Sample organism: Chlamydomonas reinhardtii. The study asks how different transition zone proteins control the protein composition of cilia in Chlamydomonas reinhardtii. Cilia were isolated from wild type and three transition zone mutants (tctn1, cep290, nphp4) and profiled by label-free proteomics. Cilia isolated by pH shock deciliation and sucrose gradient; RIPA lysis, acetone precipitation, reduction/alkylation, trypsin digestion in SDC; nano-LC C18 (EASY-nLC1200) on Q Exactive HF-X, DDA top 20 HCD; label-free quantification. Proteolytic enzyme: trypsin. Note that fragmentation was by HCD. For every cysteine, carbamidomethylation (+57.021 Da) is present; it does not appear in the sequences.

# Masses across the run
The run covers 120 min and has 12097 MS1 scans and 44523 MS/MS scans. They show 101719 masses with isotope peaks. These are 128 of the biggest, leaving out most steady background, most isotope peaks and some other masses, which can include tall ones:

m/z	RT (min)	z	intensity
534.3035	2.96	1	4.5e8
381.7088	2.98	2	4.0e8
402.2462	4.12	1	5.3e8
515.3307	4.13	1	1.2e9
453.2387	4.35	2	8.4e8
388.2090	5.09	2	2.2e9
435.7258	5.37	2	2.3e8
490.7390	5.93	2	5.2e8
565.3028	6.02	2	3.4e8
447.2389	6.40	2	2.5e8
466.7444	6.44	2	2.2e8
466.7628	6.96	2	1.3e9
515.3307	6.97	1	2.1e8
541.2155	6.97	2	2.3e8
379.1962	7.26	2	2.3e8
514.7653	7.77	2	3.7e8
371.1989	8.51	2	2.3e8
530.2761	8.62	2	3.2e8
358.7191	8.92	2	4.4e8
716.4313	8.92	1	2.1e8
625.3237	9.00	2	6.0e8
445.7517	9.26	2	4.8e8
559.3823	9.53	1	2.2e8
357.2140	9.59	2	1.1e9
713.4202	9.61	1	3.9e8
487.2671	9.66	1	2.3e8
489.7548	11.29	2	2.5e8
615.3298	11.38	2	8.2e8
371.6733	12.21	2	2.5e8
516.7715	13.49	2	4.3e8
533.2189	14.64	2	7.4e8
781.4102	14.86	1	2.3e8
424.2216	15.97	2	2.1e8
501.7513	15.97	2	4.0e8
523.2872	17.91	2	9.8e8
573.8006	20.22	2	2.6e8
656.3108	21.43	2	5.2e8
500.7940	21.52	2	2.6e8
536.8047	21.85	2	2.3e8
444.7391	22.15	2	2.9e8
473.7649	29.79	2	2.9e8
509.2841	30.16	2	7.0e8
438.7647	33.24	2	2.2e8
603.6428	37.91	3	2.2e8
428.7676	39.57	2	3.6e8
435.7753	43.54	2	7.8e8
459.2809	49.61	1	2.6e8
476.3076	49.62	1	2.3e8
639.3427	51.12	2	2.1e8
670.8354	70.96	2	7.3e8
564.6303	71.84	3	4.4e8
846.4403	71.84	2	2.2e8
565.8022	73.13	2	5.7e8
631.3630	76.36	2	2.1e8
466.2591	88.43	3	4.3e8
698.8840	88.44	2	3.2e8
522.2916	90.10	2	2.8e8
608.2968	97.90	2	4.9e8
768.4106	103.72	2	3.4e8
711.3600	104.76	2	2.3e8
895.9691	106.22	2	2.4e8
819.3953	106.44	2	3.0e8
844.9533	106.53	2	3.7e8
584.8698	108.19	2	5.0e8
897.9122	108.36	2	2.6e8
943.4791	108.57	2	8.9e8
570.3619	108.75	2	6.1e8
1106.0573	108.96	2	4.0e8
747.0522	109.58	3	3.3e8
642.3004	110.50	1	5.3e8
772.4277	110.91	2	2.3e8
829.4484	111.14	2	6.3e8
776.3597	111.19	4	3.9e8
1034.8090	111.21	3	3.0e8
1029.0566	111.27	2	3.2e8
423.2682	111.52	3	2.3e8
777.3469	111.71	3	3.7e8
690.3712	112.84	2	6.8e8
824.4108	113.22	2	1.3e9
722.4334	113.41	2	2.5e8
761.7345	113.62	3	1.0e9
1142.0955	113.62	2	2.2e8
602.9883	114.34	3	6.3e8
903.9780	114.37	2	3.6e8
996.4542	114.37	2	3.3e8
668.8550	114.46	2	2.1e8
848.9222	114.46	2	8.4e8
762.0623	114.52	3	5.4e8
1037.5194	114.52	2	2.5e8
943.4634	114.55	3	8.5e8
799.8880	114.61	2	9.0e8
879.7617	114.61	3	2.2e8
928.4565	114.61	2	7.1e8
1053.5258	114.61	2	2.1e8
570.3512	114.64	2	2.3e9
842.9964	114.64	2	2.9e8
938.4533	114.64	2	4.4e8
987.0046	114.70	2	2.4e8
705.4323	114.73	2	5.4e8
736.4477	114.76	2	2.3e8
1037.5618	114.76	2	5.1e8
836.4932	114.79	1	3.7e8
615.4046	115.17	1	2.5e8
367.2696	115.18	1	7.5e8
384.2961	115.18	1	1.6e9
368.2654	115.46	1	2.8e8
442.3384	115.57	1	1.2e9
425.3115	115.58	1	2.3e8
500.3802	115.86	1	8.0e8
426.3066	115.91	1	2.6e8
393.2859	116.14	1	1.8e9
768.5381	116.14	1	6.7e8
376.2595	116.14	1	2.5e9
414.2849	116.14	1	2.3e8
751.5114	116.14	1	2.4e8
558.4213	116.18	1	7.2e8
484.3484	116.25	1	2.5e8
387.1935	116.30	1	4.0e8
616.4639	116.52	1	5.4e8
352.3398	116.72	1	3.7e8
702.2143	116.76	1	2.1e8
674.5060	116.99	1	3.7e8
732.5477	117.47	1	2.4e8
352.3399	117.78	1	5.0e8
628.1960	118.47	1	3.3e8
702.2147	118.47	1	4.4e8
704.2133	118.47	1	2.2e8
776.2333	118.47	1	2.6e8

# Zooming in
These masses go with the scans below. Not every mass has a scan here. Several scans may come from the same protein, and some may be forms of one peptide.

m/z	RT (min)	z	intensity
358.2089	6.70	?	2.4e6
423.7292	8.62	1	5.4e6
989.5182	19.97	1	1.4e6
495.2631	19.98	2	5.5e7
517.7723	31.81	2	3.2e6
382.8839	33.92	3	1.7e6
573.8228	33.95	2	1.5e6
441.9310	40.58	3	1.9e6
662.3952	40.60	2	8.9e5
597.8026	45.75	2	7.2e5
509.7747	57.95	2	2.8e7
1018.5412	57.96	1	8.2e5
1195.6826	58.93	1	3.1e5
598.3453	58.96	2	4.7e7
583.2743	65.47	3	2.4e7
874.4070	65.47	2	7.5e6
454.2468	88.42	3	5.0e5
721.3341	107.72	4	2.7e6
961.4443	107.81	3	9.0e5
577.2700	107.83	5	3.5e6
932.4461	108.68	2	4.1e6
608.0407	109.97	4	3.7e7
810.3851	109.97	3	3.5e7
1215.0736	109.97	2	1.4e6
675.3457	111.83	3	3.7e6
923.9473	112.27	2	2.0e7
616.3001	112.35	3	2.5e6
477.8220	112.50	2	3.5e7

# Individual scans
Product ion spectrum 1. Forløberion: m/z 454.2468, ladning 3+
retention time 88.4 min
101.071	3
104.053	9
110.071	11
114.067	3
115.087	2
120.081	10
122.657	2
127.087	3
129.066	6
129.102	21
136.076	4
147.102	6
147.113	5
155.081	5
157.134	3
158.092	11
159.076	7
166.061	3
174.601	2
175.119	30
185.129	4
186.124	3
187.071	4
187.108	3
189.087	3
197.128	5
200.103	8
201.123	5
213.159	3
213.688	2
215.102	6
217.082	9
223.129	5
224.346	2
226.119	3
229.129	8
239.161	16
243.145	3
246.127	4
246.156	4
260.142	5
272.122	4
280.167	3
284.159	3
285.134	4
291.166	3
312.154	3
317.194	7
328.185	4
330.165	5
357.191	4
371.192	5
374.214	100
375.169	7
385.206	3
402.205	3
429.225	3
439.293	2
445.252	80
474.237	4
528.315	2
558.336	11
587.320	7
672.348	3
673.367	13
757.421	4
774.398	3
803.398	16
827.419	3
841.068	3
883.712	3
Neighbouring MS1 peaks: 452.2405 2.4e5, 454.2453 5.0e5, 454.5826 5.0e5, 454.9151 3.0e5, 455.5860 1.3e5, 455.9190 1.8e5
Fragment ions:
y1 175.119
y2 246.156
y3 317.194
y4 374.214
y5 445.252
y5^2 223.129
y6 558.336
y7 673.367
b2 260.142
b3 375.169
b4 474.237
b5 587.320
b7 803.398
b7^2 402.205
y1-NH3 158.092
y2-NH3 229.129
y4-NH3 357.191
int AG-CO 101.071
int AG 129.066
int LA-CO 157.134
int LA 185.129
int DV-CO 187.108
int TD-CO 189.087
int AGA 200.103
int VL 213.159
int DV 215.102
int TD 217.082
int LTD-H2O 312.154
int DVL 328.185
int LTD 330.165
imm. M 104.053
Peptide call: MKDVLTDLAGAAR (almost certain)

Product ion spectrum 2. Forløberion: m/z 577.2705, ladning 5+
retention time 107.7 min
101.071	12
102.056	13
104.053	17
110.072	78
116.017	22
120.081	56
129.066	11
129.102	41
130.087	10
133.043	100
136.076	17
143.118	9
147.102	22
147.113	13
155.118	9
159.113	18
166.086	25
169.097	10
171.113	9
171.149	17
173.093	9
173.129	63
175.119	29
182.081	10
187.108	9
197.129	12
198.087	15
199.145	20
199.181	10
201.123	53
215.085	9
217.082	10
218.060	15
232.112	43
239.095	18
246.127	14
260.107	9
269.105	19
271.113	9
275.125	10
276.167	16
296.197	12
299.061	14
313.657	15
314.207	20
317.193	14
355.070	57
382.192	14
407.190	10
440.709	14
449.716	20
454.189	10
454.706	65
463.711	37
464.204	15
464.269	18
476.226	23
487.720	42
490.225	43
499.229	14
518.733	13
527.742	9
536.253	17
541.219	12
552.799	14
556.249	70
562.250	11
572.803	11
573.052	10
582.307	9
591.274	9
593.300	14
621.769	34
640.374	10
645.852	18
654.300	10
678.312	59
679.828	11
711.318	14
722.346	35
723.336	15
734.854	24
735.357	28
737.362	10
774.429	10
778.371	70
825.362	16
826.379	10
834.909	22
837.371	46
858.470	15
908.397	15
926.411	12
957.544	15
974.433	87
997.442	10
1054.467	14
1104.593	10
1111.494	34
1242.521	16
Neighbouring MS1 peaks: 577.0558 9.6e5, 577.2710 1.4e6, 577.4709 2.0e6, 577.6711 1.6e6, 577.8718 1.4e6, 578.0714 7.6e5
Fragment ions:
y1 175.119
y3 317.193
y4 464.269
y5 593.300
y6 722.346
y7 837.371
y8 974.433
y8^2 487.720
y9 1111.494
y9^2 556.249
y10 1242.521
y10^2 621.769
y11^2 678.312
y12^2 734.854
y13^2 778.371
y14^2 834.909
b2 260.107
b4 454.189
b5 541.219
b5^2 271.113
b6 654.300
b7 711.318
b9 825.362
b10 926.411
b10^2 463.711
b11 997.442
b11^2 499.229
b12 1054.467
b12^2 527.742
b10-H2O 908.397
b10-H2O^2 454.706
b11-H2O^2 490.225
b12-H2O^2 518.733
a1 133.043
a2 232.112
int AG-CO 101.071
int AG 129.066
int LG-CO 143.118
int LG 171.113
int TA 173.093
int SL-CO 173.129
int SL 201.123
int GC 218.060
int MH 269.105
int HH 275.125
int LSI-H2O 296.197
int LSI 314.207
int LMH 382.192
imm. E 102.056
imm. M 104.053
imm. H 110.072
imm. F 120.081
y12^2 M+1 735.357
Peptide call: CVGHSLGGGTAGCLSILMHHDEEFAAR (almost certain)

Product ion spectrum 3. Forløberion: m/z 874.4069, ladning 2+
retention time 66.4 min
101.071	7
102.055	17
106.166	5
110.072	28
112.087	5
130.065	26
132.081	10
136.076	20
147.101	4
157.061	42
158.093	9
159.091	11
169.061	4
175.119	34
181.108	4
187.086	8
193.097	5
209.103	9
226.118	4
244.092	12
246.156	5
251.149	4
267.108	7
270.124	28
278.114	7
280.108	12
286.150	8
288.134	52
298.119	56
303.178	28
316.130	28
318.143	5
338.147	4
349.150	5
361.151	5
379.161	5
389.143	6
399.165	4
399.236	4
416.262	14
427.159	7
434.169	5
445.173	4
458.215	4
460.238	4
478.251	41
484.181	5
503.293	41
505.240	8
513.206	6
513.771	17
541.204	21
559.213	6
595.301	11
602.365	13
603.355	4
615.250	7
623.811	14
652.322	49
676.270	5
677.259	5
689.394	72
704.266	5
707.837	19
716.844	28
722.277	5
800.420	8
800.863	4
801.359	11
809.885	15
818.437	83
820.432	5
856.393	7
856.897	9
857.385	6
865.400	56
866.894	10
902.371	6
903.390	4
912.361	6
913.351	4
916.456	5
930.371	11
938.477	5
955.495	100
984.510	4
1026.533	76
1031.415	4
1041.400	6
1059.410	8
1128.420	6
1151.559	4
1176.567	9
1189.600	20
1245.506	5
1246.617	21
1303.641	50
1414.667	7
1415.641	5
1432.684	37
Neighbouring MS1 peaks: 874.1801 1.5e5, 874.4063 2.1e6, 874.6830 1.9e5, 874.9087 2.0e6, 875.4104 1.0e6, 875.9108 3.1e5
Fragment ions:
y1 175.119
y2 246.156
y3 303.178
y4 416.262
y5 503.293
y6 602.365
y7 689.394
y8 818.437
y9 955.495
y9^2 478.251
y10 1026.533
y10^2 513.771
y11 1189.600
y11^2 595.301
y12 1246.617
y12^2 623.811
y13 1303.641
y13^2 652.322
y14 1432.684
y14^2 716.844
y15^2 809.885
b2 316.130
b3 445.173
b5 559.213
b6 722.277
b8 930.371
b9 1059.410
b11 1245.506
y1-NH3 158.093
y3-NH3 286.150
y4-NH3 399.236
y8-H2O 800.420
y9-NH3 938.477
y14-H2O 1414.667
y14-H2O^2 707.837
b2-H2O 298.119
b3-H2O 427.159
b4-H2O 484.181
b5-H2O 541.204
b6-H2O 704.266
b8-H2O 912.361
b9-H2O 1041.400
a1 102.055
a2 288.134
a9 1031.415
precursor-H2O^2 865.400
int AH-CO 181.108
int AH 209.103
int EGG 244.092
int HE 267.108
int GGY 278.114
int AHE 338.147
int GGYA 349.150
imm. H 110.072
imm. R-NH3 112.087
imm. Y 136.076
imm. W 159.091
Peptide call: EWEGGYAHESVSLGAR (almost certain)

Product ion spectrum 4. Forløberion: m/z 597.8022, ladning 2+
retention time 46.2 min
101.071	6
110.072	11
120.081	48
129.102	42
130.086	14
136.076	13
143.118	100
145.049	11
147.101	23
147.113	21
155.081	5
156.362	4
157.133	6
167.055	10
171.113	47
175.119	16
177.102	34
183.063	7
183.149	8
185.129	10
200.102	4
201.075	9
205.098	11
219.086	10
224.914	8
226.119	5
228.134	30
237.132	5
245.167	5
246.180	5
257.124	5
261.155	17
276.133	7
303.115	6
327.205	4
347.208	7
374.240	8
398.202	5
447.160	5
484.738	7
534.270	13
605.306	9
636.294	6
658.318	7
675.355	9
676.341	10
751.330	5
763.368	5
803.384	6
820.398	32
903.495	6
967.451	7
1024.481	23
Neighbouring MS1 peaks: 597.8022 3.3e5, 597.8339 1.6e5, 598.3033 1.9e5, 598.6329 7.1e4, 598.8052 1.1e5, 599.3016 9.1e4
Fragment ions:
y1 147.113
y2 261.155
y3 374.240
y4 534.270
y5 605.306
y6 676.341
y7 763.368
y8 820.398
y10 1024.481
b2 171.113
b3 228.134
y1-H2O 129.102
y1-NH3 130.086
a2 143.118
int GF-CO 177.102
int GF 205.098
imm. F 120.081
Peptide call: AVGFGSAACINK (almost certain)

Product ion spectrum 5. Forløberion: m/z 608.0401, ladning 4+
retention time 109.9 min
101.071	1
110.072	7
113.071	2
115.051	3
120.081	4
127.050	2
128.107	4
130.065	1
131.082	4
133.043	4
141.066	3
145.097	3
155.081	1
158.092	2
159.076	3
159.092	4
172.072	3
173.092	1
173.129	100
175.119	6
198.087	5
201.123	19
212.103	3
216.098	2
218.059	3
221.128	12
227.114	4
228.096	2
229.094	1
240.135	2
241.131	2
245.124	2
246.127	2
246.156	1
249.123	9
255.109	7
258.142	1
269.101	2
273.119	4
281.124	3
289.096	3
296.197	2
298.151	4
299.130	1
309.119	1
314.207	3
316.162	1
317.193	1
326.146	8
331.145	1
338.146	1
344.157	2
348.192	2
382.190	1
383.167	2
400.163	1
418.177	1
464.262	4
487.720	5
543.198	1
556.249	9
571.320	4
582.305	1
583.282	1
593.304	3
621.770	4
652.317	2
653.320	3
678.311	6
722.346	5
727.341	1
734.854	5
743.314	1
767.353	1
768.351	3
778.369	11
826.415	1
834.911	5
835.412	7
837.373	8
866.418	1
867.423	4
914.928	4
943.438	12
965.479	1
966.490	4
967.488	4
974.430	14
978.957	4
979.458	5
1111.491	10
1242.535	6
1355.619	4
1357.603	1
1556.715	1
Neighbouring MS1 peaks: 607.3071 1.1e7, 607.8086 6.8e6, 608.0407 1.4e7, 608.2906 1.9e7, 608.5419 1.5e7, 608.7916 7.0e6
Relative to scan 2, this peptide measures about 453.18 Da lighter. Shared peaks include scan 2's y9, y9^2, y10, y10^2, y11^2, y12^2, y13^2 and y14^2.
Fragment ions:
y1 175.119
y2 246.156
y3 317.193
y4 464.262
y5 593.304
y6 722.346
y7 837.373
y8 974.430
y8^2 487.720
y9 1111.491
y9^2 556.249
y10 1242.535
y10^2 621.770
y11 1355.619
y11^2 678.311
y12^2 734.854
y13^2 778.369
y14^2 834.911
y15^2 914.928
y16^2 943.438
y17^2 978.957
b2 201.123
b3 258.142
y1-NH3 158.092
b3-H2O 240.135
b8-H2O 583.282
b9-H2O 743.314
a2 173.129
int GG 115.051
int GT-CO 131.082
int GT-H2O 141.066
int TA-CO 145.097
int TA-H2O 155.081
int GT 159.076
int GGG 172.072
int TA 173.092
int GGT-H2O 198.087
int GGT 216.098
int GC 218.059
int GGGT 273.119
int AGC 289.096
int LSI-H2O 296.197
int LSI 314.207
int GCL 331.145
int LMH 382.190
int GCLS 418.177
imm. H 110.072
imm. F 120.081
imm. C(cam) 133.043
y14^2 M+1 835.412
y17^2 M+1 979.458
Peptide call: SLGGGTAGCLSILMHHDEEFAAR (almost certain)

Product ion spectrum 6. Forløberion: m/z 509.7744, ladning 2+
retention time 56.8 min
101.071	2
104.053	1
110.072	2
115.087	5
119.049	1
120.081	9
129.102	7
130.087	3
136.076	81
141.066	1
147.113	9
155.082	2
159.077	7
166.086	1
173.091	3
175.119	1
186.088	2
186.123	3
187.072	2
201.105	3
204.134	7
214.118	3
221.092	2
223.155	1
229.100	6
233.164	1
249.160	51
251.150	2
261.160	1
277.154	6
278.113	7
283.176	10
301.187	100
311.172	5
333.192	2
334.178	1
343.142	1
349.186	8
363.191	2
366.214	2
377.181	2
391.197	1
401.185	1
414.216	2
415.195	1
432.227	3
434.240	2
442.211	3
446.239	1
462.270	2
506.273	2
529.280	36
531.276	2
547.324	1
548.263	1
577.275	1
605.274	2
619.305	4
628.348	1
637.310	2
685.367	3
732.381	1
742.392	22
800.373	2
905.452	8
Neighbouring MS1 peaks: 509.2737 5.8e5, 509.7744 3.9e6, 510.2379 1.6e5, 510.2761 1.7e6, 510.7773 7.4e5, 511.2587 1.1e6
Fragment ions:
y1 147.113
y2 204.134
y3 301.187
y4 432.227
y5 529.280
y6 628.348
y7 685.367
y8 742.392
y9 905.452
b2 277.154
b3 334.178
b4 391.197
y1-H2O 129.102
y1-NH3 130.087
y2-H2O 186.123
y3-H2O 283.176
y4-H2O 414.216
a2 249.160
int PG 155.082
int PM-CO 201.105
int GGV 214.118
int YG 221.092
int PM 229.100
int YGG 278.113
int GGVP 311.172
int YGGV 377.181
imm. M 104.053
imm. Y 136.076
Peptide call: IYGGVPMPGK (almost certain)

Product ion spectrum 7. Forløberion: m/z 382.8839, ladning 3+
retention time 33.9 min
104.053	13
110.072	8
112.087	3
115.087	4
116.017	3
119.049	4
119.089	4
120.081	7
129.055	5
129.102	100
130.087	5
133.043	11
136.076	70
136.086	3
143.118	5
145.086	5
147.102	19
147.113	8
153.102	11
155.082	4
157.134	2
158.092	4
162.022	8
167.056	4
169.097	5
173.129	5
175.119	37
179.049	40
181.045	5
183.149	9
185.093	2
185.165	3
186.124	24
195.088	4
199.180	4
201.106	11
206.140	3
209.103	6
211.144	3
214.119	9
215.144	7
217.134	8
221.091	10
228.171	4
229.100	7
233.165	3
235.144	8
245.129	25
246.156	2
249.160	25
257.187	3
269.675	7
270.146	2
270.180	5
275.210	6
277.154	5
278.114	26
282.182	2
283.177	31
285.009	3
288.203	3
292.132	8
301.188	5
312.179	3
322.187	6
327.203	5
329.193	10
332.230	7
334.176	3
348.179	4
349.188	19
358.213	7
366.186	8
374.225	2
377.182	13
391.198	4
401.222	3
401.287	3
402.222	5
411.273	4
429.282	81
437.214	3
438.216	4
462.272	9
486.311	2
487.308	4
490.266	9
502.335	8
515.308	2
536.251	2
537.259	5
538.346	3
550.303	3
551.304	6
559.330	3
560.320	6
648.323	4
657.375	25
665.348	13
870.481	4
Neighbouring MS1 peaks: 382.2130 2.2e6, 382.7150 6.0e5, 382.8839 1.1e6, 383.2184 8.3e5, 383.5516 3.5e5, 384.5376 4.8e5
Relative to scan 6, the neutral mass is about 128.10 Da heavier. The peaks in common include scan 6's b2, b3, b4 and y1. Moved by the same mass: scan 6's y2 to 332.230 (y3 here), y3 to 429.282 (y4 here), y4 to 560.320 (y5 here), y5 to 657.375 (y6 here), y8 to 870.481 (y9 here).
Fragment ions:
y1 147.113
y2 275.210
y3 332.230
y4 429.282
y4^2 215.144
y5 560.320
y6 657.375
y6^2 329.193
y9 870.481
b2 277.154
b3 334.176
b4 391.198
b5 490.266
y1-H2O 129.102
y1-NH3 130.087
y4-H2O 411.273
a2 249.160
a5 462.272
int GGV 214.119
int YGG 278.114
int PGK 283.177
int YGGV 377.182
imm. M 104.053
imm. Y 136.076
Peptide call: IYGGVPMPGKK (almost certain)

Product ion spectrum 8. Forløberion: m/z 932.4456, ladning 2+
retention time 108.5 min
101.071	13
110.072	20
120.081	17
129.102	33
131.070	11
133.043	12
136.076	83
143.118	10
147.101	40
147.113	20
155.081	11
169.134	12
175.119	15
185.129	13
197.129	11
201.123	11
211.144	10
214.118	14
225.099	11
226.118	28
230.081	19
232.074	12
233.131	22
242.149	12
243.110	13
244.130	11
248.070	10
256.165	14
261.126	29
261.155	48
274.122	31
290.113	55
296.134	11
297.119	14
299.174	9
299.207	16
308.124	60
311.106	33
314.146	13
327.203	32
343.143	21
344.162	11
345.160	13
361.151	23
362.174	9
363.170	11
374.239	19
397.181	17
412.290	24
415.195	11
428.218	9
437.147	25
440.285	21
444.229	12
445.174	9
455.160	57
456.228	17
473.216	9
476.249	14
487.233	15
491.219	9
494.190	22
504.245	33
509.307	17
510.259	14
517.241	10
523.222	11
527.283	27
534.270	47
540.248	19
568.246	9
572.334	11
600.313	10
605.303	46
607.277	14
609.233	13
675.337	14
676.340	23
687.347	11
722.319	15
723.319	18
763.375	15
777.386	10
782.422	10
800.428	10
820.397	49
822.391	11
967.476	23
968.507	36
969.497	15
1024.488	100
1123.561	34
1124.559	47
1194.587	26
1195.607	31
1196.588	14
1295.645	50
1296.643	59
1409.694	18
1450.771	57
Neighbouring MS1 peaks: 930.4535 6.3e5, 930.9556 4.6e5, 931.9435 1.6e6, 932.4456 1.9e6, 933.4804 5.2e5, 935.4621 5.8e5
Fragment ions:
y1 147.113
y2 261.155
y3 374.239
y4 534.270
y5 605.303
y6 676.340
y7 763.375
y8 820.397
y9 967.476
y10 1024.488
y11 1123.561
y12 1194.587
y13 1295.645
b3 308.124
b4 455.160
b5 568.246
y1-H2O 129.102
y2-NH3 244.130
y4-NH3 517.241
b3-H2O 290.113
b4-H2O 437.147
b5-CH4SO 504.245
b7-H2O 722.319
a5 540.248
int M[Oxidation]IT-H2O 344.162
int ACI 345.160
int M[Oxidation]IT 362.174
imm. F 120.081
imm. C(cam) 133.043
imm. Y 136.076
b7-H2O M+1 723.319
y11 M+1 1124.559
y13 M+1 1296.643
Peptide call: GSYM[Oxidation]ITAVGFGSAACINK at M+1 (almost certain)

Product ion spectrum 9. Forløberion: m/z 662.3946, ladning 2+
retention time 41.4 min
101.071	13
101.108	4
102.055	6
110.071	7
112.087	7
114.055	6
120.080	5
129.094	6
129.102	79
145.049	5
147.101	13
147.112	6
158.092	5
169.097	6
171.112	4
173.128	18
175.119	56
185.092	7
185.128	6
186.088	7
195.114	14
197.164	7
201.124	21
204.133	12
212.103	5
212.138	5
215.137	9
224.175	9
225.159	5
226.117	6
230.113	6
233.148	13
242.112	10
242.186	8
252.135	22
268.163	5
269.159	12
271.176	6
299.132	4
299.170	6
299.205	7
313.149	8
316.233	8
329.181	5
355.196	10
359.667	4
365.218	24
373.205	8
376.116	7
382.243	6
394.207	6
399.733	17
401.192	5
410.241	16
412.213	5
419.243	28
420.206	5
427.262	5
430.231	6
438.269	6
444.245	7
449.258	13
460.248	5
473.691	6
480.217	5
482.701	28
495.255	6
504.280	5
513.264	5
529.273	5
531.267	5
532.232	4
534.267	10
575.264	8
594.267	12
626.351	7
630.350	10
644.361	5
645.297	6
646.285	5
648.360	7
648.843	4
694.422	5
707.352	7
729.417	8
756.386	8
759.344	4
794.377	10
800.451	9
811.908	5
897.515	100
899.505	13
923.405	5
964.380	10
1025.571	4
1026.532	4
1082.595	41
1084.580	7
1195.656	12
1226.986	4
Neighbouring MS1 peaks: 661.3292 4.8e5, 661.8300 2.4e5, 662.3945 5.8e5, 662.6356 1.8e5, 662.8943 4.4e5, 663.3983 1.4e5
Fragment ions:
y1 175.119
y4 460.248
y6 630.350
y7 729.417
y7^2 365.218
y8 800.451
y9 897.515
y9^2 449.258
y10 1025.571
y11 1082.595
y12 1195.656
b2 242.186
b3 299.205
b4 427.262
b7 694.422
y1-NH3 158.092
y10-H2O^2 504.280
b2-H2O 224.175
b2-NH3 225.159
b4-NH3 410.241
a1 101.108
int PAV 268.163
int LGQ 299.170
int PAVAV 438.269
imm. Q 101.071
imm. R-NH3 112.087
Peptide call: KLGQPAVAVVADR (almost certain)

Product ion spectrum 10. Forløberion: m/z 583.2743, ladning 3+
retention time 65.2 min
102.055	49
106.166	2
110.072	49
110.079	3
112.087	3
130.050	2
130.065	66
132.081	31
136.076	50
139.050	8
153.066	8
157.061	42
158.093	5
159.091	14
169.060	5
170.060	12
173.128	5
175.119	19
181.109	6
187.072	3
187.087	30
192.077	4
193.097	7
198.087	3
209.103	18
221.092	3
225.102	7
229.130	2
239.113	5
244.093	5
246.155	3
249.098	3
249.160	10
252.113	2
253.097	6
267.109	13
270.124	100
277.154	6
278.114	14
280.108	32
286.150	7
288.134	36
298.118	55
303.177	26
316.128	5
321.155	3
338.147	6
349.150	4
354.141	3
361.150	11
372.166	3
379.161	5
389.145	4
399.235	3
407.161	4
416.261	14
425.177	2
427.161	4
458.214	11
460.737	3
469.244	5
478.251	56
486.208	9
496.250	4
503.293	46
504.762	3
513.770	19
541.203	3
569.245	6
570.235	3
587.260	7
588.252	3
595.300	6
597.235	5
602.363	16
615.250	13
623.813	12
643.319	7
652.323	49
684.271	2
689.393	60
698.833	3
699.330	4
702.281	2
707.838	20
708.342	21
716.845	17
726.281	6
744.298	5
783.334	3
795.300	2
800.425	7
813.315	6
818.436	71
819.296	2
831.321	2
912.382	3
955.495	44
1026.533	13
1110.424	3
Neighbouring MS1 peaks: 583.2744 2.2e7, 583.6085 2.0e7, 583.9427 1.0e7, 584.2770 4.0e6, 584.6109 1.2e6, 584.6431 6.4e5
The same neutral mass as scan 3, in a different charge state. Recurring here: scan 3's y9, y9^2, y10, y10^2, y11^2, y12^2, y13^2 and y14^2.
Fragment ions:
y1 175.119
y2 246.155
y3 303.177
y4 416.261
y5 503.293
y6 602.363
y7 689.393
y8 818.436
y9 955.495
y9^2 478.251
y10 1026.533
y10^2 513.770
y11^2 595.300
y12^2 623.813
y13^2 652.323
y14^2 716.845
b2 316.128
y1-NH3 158.093
y2-NH3 229.130
y3-NH3 286.150
y4-NH3 399.235
y8-H2O 800.425
y9-H2O^2 469.244
y10-H2O^2 504.762
y13-H2O^2 643.319
y14-H2O^2 707.838
b2-H2O 298.118
b3-H2O 427.161
b5-H2O 541.203
a1 102.055
a2 288.134
int EG-H2O 169.060
int AH-CO 181.109
int EG 187.072
int GY-CO 193.097
int AH 209.103
int GY 221.092
int HE-CO 239.113
int EGG 244.093
int HE-H2O 249.098
int HE 267.109
int GGY 278.114
int AHE 338.147
int GGYA 349.150
int HES 354.141
int YAH 372.166
int AHES 425.177
imm. H 110.072
imm. R-NH3 112.087
imm. Y 136.076
imm. W 159.091
y14-H2O^2 M+1 708.342
Peptide call: EWEGGYAHESVSLGAR (almost certain)

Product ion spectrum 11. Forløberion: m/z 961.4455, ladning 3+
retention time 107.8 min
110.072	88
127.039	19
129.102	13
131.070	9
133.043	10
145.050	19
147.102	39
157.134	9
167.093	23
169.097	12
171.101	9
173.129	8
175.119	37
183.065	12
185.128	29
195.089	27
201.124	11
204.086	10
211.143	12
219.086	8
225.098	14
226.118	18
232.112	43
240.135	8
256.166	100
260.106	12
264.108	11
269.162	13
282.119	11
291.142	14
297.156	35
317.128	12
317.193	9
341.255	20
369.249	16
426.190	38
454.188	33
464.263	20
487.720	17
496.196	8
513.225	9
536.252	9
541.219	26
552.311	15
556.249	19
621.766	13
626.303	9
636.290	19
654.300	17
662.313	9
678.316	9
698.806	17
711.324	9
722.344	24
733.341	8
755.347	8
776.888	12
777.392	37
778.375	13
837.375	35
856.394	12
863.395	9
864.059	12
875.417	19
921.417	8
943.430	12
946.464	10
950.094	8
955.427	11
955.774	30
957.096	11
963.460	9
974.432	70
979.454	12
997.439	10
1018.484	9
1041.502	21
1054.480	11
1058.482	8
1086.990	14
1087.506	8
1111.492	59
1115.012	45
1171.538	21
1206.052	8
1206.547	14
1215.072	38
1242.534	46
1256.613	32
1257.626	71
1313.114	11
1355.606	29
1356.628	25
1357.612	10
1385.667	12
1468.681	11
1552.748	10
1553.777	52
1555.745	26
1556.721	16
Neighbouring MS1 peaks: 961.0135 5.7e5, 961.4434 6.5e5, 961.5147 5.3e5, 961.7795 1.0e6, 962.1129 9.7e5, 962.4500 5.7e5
Same neutral mass as scan 2, at another charge and at about the same time. Shared peaks include that scan's y8, y8^2, y9, y9^2, y10, y10^2, y11^2 and y13^2.
Fragment ions:
y1 175.119
y3 317.193
y4 464.263
y5^2 297.156
y6 722.344
y7 837.375
y8 974.432
y8^2 487.720
y9 1111.492
y9^2 556.249
y10 1242.534
y10^2 621.766
y11 1355.606
y11^2 678.316
y13 1555.745
y13^2 778.375
y16^2 943.430
y21^2 1115.012
y23^2 1215.072
b2 260.106
b3 317.128
b4 454.188
b5 541.219
b6 654.300
b7 711.324
b11 997.439
b12 1054.480
y23-H2O^2 1206.052
y23-NH3^2 1206.547
b6-H2O 636.290
b11-H2O 979.454
b15-H2O^2 698.806
b16-H2O^2 755.347
a1 133.043
a2 232.112
a4 426.190
a5 513.225
precursor-H2O^3 955.427
precursor-NH3^3 955.774
int GH-CO 167.093
int SL-CO 173.129
int GH 195.089
int SL 201.124
int HS 225.098
int GHS-H2O 264.108
int GHS 282.119
imm. H 110.072
Peptide call: CVGHSLGGGTAGCLSILMHHDEEFAAR (almost certain)
Probable co-eluting peptide: IAALPAGAPAAAAAAAGAASGDGK, charge 2, m/z 961.02; its peaks: b2 185.128, b3 256.166, b4 369.249, y8 662.313, y11 875.417, y12 946.464

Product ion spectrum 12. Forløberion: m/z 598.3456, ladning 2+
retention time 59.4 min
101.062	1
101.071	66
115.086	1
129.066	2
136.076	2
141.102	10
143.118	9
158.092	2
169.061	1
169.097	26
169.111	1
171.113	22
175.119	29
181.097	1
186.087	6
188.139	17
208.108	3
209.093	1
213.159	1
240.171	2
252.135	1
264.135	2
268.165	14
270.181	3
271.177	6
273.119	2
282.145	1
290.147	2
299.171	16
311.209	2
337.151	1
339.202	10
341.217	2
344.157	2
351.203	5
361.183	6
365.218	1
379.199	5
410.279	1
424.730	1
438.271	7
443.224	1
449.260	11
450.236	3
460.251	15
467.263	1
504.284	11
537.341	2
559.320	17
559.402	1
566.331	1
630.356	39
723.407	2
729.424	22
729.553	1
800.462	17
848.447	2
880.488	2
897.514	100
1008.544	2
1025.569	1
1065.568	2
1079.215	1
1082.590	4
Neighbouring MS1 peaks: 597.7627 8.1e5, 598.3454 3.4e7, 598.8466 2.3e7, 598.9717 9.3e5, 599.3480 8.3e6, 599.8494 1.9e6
Relative to scan 9, the neutral mass is about 128.10 Da lighter. The peaks in common include that scan's y6, y7, y7^2, y8, y9, y9^2, y10 and y11. Moved by the same mass: scan 9's b3 to 171.113 (b2 here), b4 to 299.171 (b3 here), b7 to 566.331 (b6 here).
Fragment ions:
y1 175.119
y2 290.147
y3 361.183
y4 460.251
y5 559.320
y6 630.356
y7 729.424
y7^2 365.218
y8 800.462
y9 897.514
y9^2 449.260
y10 1025.569
y11 1082.590
b2 171.113
b3 299.171
b5 467.263
b6 566.331
y1-NH3 158.092
y2-NH3 273.119
y3-NH3 344.157
y4-NH3 443.224
y9-NH3 880.488
y10-NH3 1008.544
y10-H2O^2 504.284
y11-NH3 1065.568
b3-NH3 282.145
b4-NH3 379.199
b5-NH3 450.236
a2 143.118
a3 271.177
int PA-CO 141.102
int PA 169.097
int GQ 186.087
int PAV 268.165
int VAV 270.181
int PAVA 339.202
int AVAV 341.217
int PAVAV 438.271
int PAVAVV 537.341
imm. Q 101.071
Peptide call: LGQPAVAVVADR (almost certain)

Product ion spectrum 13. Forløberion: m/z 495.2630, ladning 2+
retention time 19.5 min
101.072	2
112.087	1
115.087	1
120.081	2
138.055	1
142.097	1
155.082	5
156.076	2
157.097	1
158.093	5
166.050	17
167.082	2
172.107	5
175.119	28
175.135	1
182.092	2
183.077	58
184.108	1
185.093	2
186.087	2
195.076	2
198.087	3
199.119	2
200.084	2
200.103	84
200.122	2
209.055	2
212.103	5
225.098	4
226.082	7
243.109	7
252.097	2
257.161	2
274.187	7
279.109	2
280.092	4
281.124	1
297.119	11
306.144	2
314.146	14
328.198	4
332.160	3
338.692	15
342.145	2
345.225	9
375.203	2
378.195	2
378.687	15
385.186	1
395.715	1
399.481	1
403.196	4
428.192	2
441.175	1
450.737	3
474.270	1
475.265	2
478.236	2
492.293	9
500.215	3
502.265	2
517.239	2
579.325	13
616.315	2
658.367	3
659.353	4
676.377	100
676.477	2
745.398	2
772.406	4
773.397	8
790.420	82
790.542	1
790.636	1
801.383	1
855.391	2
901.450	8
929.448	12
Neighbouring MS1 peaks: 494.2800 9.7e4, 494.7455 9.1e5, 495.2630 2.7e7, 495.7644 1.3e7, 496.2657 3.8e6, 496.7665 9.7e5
Fragment ions:
y1 175.119
y2 274.187
y3 345.225
y4 492.293
y5 579.325
y6 676.377
y6^2 338.692
y7 790.420
y7^2 395.715
b2 200.103
b3 314.146
y1-NH3 158.093
y2-NH3 257.161
y3-NH3 328.198
y4-NH3 475.265
y6-H2O 658.367
y6-NH3 659.353
y7-H2O 772.406
y7-NH3 773.397
y8-NH3 901.450
y8-H2O^2 450.737
b2-H2O 182.092
b2-NH3 183.077
b3-NH3 297.119
a2 172.107
int PS-CO 157.097
int PS-H2O 167.082
int NP-CO 184.108
int PS 185.093
int NP 212.103
int QN 243.109
int SFA 306.144
int PSF 332.160
int PSFA 403.196
int PSFAV 502.265
imm. Q 101.072
imm. R-NH3 112.087
imm. F 120.081
Peptide call: AQNPSFAVR (almost certain)

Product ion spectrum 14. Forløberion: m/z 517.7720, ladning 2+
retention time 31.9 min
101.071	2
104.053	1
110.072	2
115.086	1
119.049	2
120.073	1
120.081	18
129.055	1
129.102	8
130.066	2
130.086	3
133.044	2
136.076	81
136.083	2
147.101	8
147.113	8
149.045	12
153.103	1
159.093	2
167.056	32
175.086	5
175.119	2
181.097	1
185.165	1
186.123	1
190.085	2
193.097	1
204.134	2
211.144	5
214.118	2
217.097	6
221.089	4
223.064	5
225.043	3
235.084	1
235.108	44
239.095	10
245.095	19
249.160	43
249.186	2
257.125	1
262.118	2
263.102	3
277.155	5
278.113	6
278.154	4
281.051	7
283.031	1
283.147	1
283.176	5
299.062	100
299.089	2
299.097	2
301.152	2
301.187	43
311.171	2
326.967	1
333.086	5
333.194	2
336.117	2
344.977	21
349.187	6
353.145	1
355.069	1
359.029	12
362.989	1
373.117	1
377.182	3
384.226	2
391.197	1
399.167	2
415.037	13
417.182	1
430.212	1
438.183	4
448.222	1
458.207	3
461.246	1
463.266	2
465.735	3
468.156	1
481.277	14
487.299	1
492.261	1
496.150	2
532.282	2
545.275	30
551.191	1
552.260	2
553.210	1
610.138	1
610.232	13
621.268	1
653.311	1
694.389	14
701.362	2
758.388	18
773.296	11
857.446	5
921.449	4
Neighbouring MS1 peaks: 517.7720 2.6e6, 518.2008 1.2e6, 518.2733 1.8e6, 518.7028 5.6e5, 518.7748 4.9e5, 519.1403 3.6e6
Compared with scan 6, the neutral mass is about 16.00 Da heavier. Recurring here: scan 6's b2, b4, y1, y2 and y3. Shifted by that mass: that scan's y4 to 448.222, y5 to 545.275, y7 to 701.362, y8 to 758.388, y9 to 921.449.
Fragment ions:
y1 147.113
y2 204.134
y3 301.187
y4 448.222
y5 545.275
y7 701.362
y8 758.388
y9 921.449
b2 277.155
b4 391.197
y1-H2O 129.102
y1-NH3 130.086
y2-H2O 186.123
y3-H2O 283.176
y4-CH4SO 384.226
y4-H2O 430.212
y5-CH4SO 481.277
y8-CH4SO 694.389
y9-CH4SO 857.446
a2 249.160
int GGV 214.118
int YGG 278.113
int GGVP 311.171
int YGGV 377.182
int PM[Oxidation]PG 399.167
imm. M 104.053
imm. Y 136.076
Peptide call: IYGGVPM[Oxidation]PGK (almost certain)
Probable co-eluting peptide: DFYGDCMK, charge 2, m/z 518.20; its peaks: b2 263.102, y2 278.154, y3 438.183, y4 553.210, y5 610.232, y6 773.296

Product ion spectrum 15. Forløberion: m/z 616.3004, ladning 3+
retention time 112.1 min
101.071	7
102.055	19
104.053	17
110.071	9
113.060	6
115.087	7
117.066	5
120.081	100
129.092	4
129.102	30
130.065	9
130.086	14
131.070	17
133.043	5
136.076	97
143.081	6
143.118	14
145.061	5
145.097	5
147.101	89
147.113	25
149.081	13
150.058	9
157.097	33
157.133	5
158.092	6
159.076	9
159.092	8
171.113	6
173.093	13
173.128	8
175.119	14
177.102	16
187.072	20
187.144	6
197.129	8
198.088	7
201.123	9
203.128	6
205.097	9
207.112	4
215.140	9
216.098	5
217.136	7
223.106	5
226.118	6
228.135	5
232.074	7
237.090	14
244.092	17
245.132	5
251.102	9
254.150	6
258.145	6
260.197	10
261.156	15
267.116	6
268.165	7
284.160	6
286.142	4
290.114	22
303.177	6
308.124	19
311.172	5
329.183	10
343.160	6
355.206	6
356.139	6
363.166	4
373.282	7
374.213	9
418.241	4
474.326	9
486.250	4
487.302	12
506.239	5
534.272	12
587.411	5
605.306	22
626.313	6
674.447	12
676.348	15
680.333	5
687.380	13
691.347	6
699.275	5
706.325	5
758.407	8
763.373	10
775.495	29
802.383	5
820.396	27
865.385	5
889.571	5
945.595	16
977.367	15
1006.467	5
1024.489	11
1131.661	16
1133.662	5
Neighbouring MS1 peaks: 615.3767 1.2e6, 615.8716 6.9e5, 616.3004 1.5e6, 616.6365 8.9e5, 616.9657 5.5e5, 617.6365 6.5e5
Relative to scan 4, the neutral mass is about 652.29 Da heavier. Shared peaks include scan 4's y1, y2, y4, y5, y6, y7, y8 and y10.
Fragment ions:
y1 147.113
y2 261.156
y4 534.272
y5 605.306
y6 676.348
y7 763.373
y8 820.396
y10 1024.489
b2 145.061
b3 308.124
y1-H2O 129.102
y1-NH3 130.086
y8-H2O 802.383
y10-H2O 1006.467
b3-H2O 290.114
b7-H2O 706.325
a2 117.066
int GSA-H2O 198.088
int GSA 216.098
int AVG 228.135
int TAVG 329.183
int FGSA 363.166
imm. M 104.053
imm. F 120.081
imm. C(cam) 133.043
imm. Y 136.076
Peptide call: GSYMITAVGFGSAACINK (almost certain)

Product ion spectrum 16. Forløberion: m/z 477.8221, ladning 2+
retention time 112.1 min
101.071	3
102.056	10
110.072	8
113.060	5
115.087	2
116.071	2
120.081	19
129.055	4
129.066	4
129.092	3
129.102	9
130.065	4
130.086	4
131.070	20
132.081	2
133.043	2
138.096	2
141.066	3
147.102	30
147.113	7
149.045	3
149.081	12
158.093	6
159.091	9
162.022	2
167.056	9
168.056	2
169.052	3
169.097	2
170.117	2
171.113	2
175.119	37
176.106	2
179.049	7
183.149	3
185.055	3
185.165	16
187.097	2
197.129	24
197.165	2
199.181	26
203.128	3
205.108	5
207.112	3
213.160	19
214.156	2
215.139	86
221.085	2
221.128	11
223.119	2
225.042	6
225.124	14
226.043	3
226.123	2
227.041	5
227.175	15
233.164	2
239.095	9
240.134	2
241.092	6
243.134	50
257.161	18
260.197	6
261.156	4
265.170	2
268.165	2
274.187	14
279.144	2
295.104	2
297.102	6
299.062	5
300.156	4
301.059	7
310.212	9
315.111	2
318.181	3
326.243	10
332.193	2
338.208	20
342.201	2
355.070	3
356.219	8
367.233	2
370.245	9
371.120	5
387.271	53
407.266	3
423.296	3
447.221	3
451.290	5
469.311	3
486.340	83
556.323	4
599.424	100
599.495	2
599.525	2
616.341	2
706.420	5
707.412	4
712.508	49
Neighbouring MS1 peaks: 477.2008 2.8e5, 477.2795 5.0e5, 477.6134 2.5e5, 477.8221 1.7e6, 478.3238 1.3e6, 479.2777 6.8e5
Fragment ions:
y1 175.119
y2 274.187
y3 387.271
y4 486.340
y5 599.424
y6 712.508
b2 243.134
b3 356.219
y1-NH3 158.093
y2-NH3 257.161
y3-NH3 370.245
b2-H2O 225.124
b3-H2O 338.208
b4-H2O 451.290
a1 102.056
a2 215.139
int LV-CO 185.165
int LI-CO 199.181
int LV 213.160
int LI 227.175
int ILV 326.243
Peptide call: ELILVIVR (almost certain)

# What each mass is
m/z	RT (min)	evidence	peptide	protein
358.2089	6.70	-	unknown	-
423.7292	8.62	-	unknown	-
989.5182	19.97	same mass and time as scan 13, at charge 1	AQNPSFAVR	Fungal lipase-type domain-containing protein (A0A2K3DE56)
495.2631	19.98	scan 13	AQNPSFAVR	Fungal lipase-type domain-containing protein (A0A2K3DE56)
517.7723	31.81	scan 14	IYGGVPM[Oxidation]PGK	Fungal lipase-type domain-containing protein (A0A2K3DE56)
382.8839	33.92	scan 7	IYGGVPMPGKK	Fungal lipase-type domain-containing protein (A0A2K3DE56)
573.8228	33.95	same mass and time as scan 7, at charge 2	IYGGVPMPGKK	Fungal lipase-type domain-containing protein (A0A2K3DE56)
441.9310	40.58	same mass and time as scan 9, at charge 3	KLGQPAVAVVADR	Fungal lipase-type domain-containing protein (A0A2K3DE56)
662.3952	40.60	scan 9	KLGQPAVAVVADR	Fungal lipase-type domain-containing protein (A0A2K3DE56)
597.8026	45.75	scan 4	AVGFGSAACINK	Fungal lipase-type domain-containing protein (A0A2K3DE56)
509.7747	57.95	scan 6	IYGGVPMPGK	Fungal lipase-type domain-containing protein (A0A2K3DE56)
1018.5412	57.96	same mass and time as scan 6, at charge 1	IYGGVPMPGK	Fungal lipase-type domain-containing protein (A0A2K3DE56)
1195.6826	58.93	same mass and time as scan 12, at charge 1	LGQPAVAVVADR	Fungal lipase-type domain-containing protein (A0A2K3DE56)
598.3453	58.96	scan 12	LGQPAVAVVADR	Fungal lipase-type domain-containing protein (A0A2K3DE56)
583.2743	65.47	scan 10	EWEGGYAHESVSLGAR	Fungal lipase-type domain-containing protein (A0A2K3DE56)
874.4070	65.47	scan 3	EWEGGYAHESVSLGAR	Fungal lipase-type domain-containing protein (A0A2K3DE56)
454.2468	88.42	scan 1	MKDVLTDLAGAAR	Fungal lipase-type domain-containing protein (A0A2K3DE56)
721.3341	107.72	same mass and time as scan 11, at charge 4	CVGHSLGGGTAGCLSILMHHDEEFAAR	Fungal lipase-type domain-containing protein (A0A2K3DE56)
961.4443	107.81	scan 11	CVGHSLGGGTAGCLSILMHHDEEFAAR	Fungal lipase-type domain-containing protein (A0A2K3DE56)
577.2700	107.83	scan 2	CVGHSLGGGTAGCLSILMHHDEEFAAR	Fungal lipase-type domain-containing protein (A0A2K3DE56)
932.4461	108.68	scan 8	GSYM[Oxidation]ITAVGFGSAACINK at M+1	Fungal lipase-type domain-containing protein (A0A2K3DE56)
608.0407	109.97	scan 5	SLGGGTAGCLSILMHHDEEFAAR	Fungal lipase-type domain-containing protein (A0A2K3DE56)
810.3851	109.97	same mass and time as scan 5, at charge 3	SLGGGTAGCLSILMHHDEEFAAR	Fungal lipase-type domain-containing protein (A0A2K3DE56)
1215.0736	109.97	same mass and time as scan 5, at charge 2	SLGGGTAGCLSILMHHDEEFAAR	Fungal lipase-type domain-containing protein (A0A2K3DE56)
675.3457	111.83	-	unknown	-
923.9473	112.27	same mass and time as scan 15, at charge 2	GSYMITAVGFGSAACINK	Fungal lipase-type domain-containing protein (A0A2K3DE56)
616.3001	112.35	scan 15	GSYMITAVGFGSAACINK	Fungal lipase-type domain-containing protein (A0A2K3DE56)
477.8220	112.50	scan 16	ELILVIVR	Fungal lipase-type domain-containing protein (A0A2K3DE56)

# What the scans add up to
- Scans 1, 2, 3, 4, 5, 6, 7, 8, 9, 10, 11, 12, 13, 14, 15 and 16: 12 peptides of Fungal lipase-type domain-containing protein (CHLRE_09g390615v5, A0A2K3DE56). These scans cover residues 177-189, 192-199, 204-232, 247-293 and 296-313 of its 483 residues.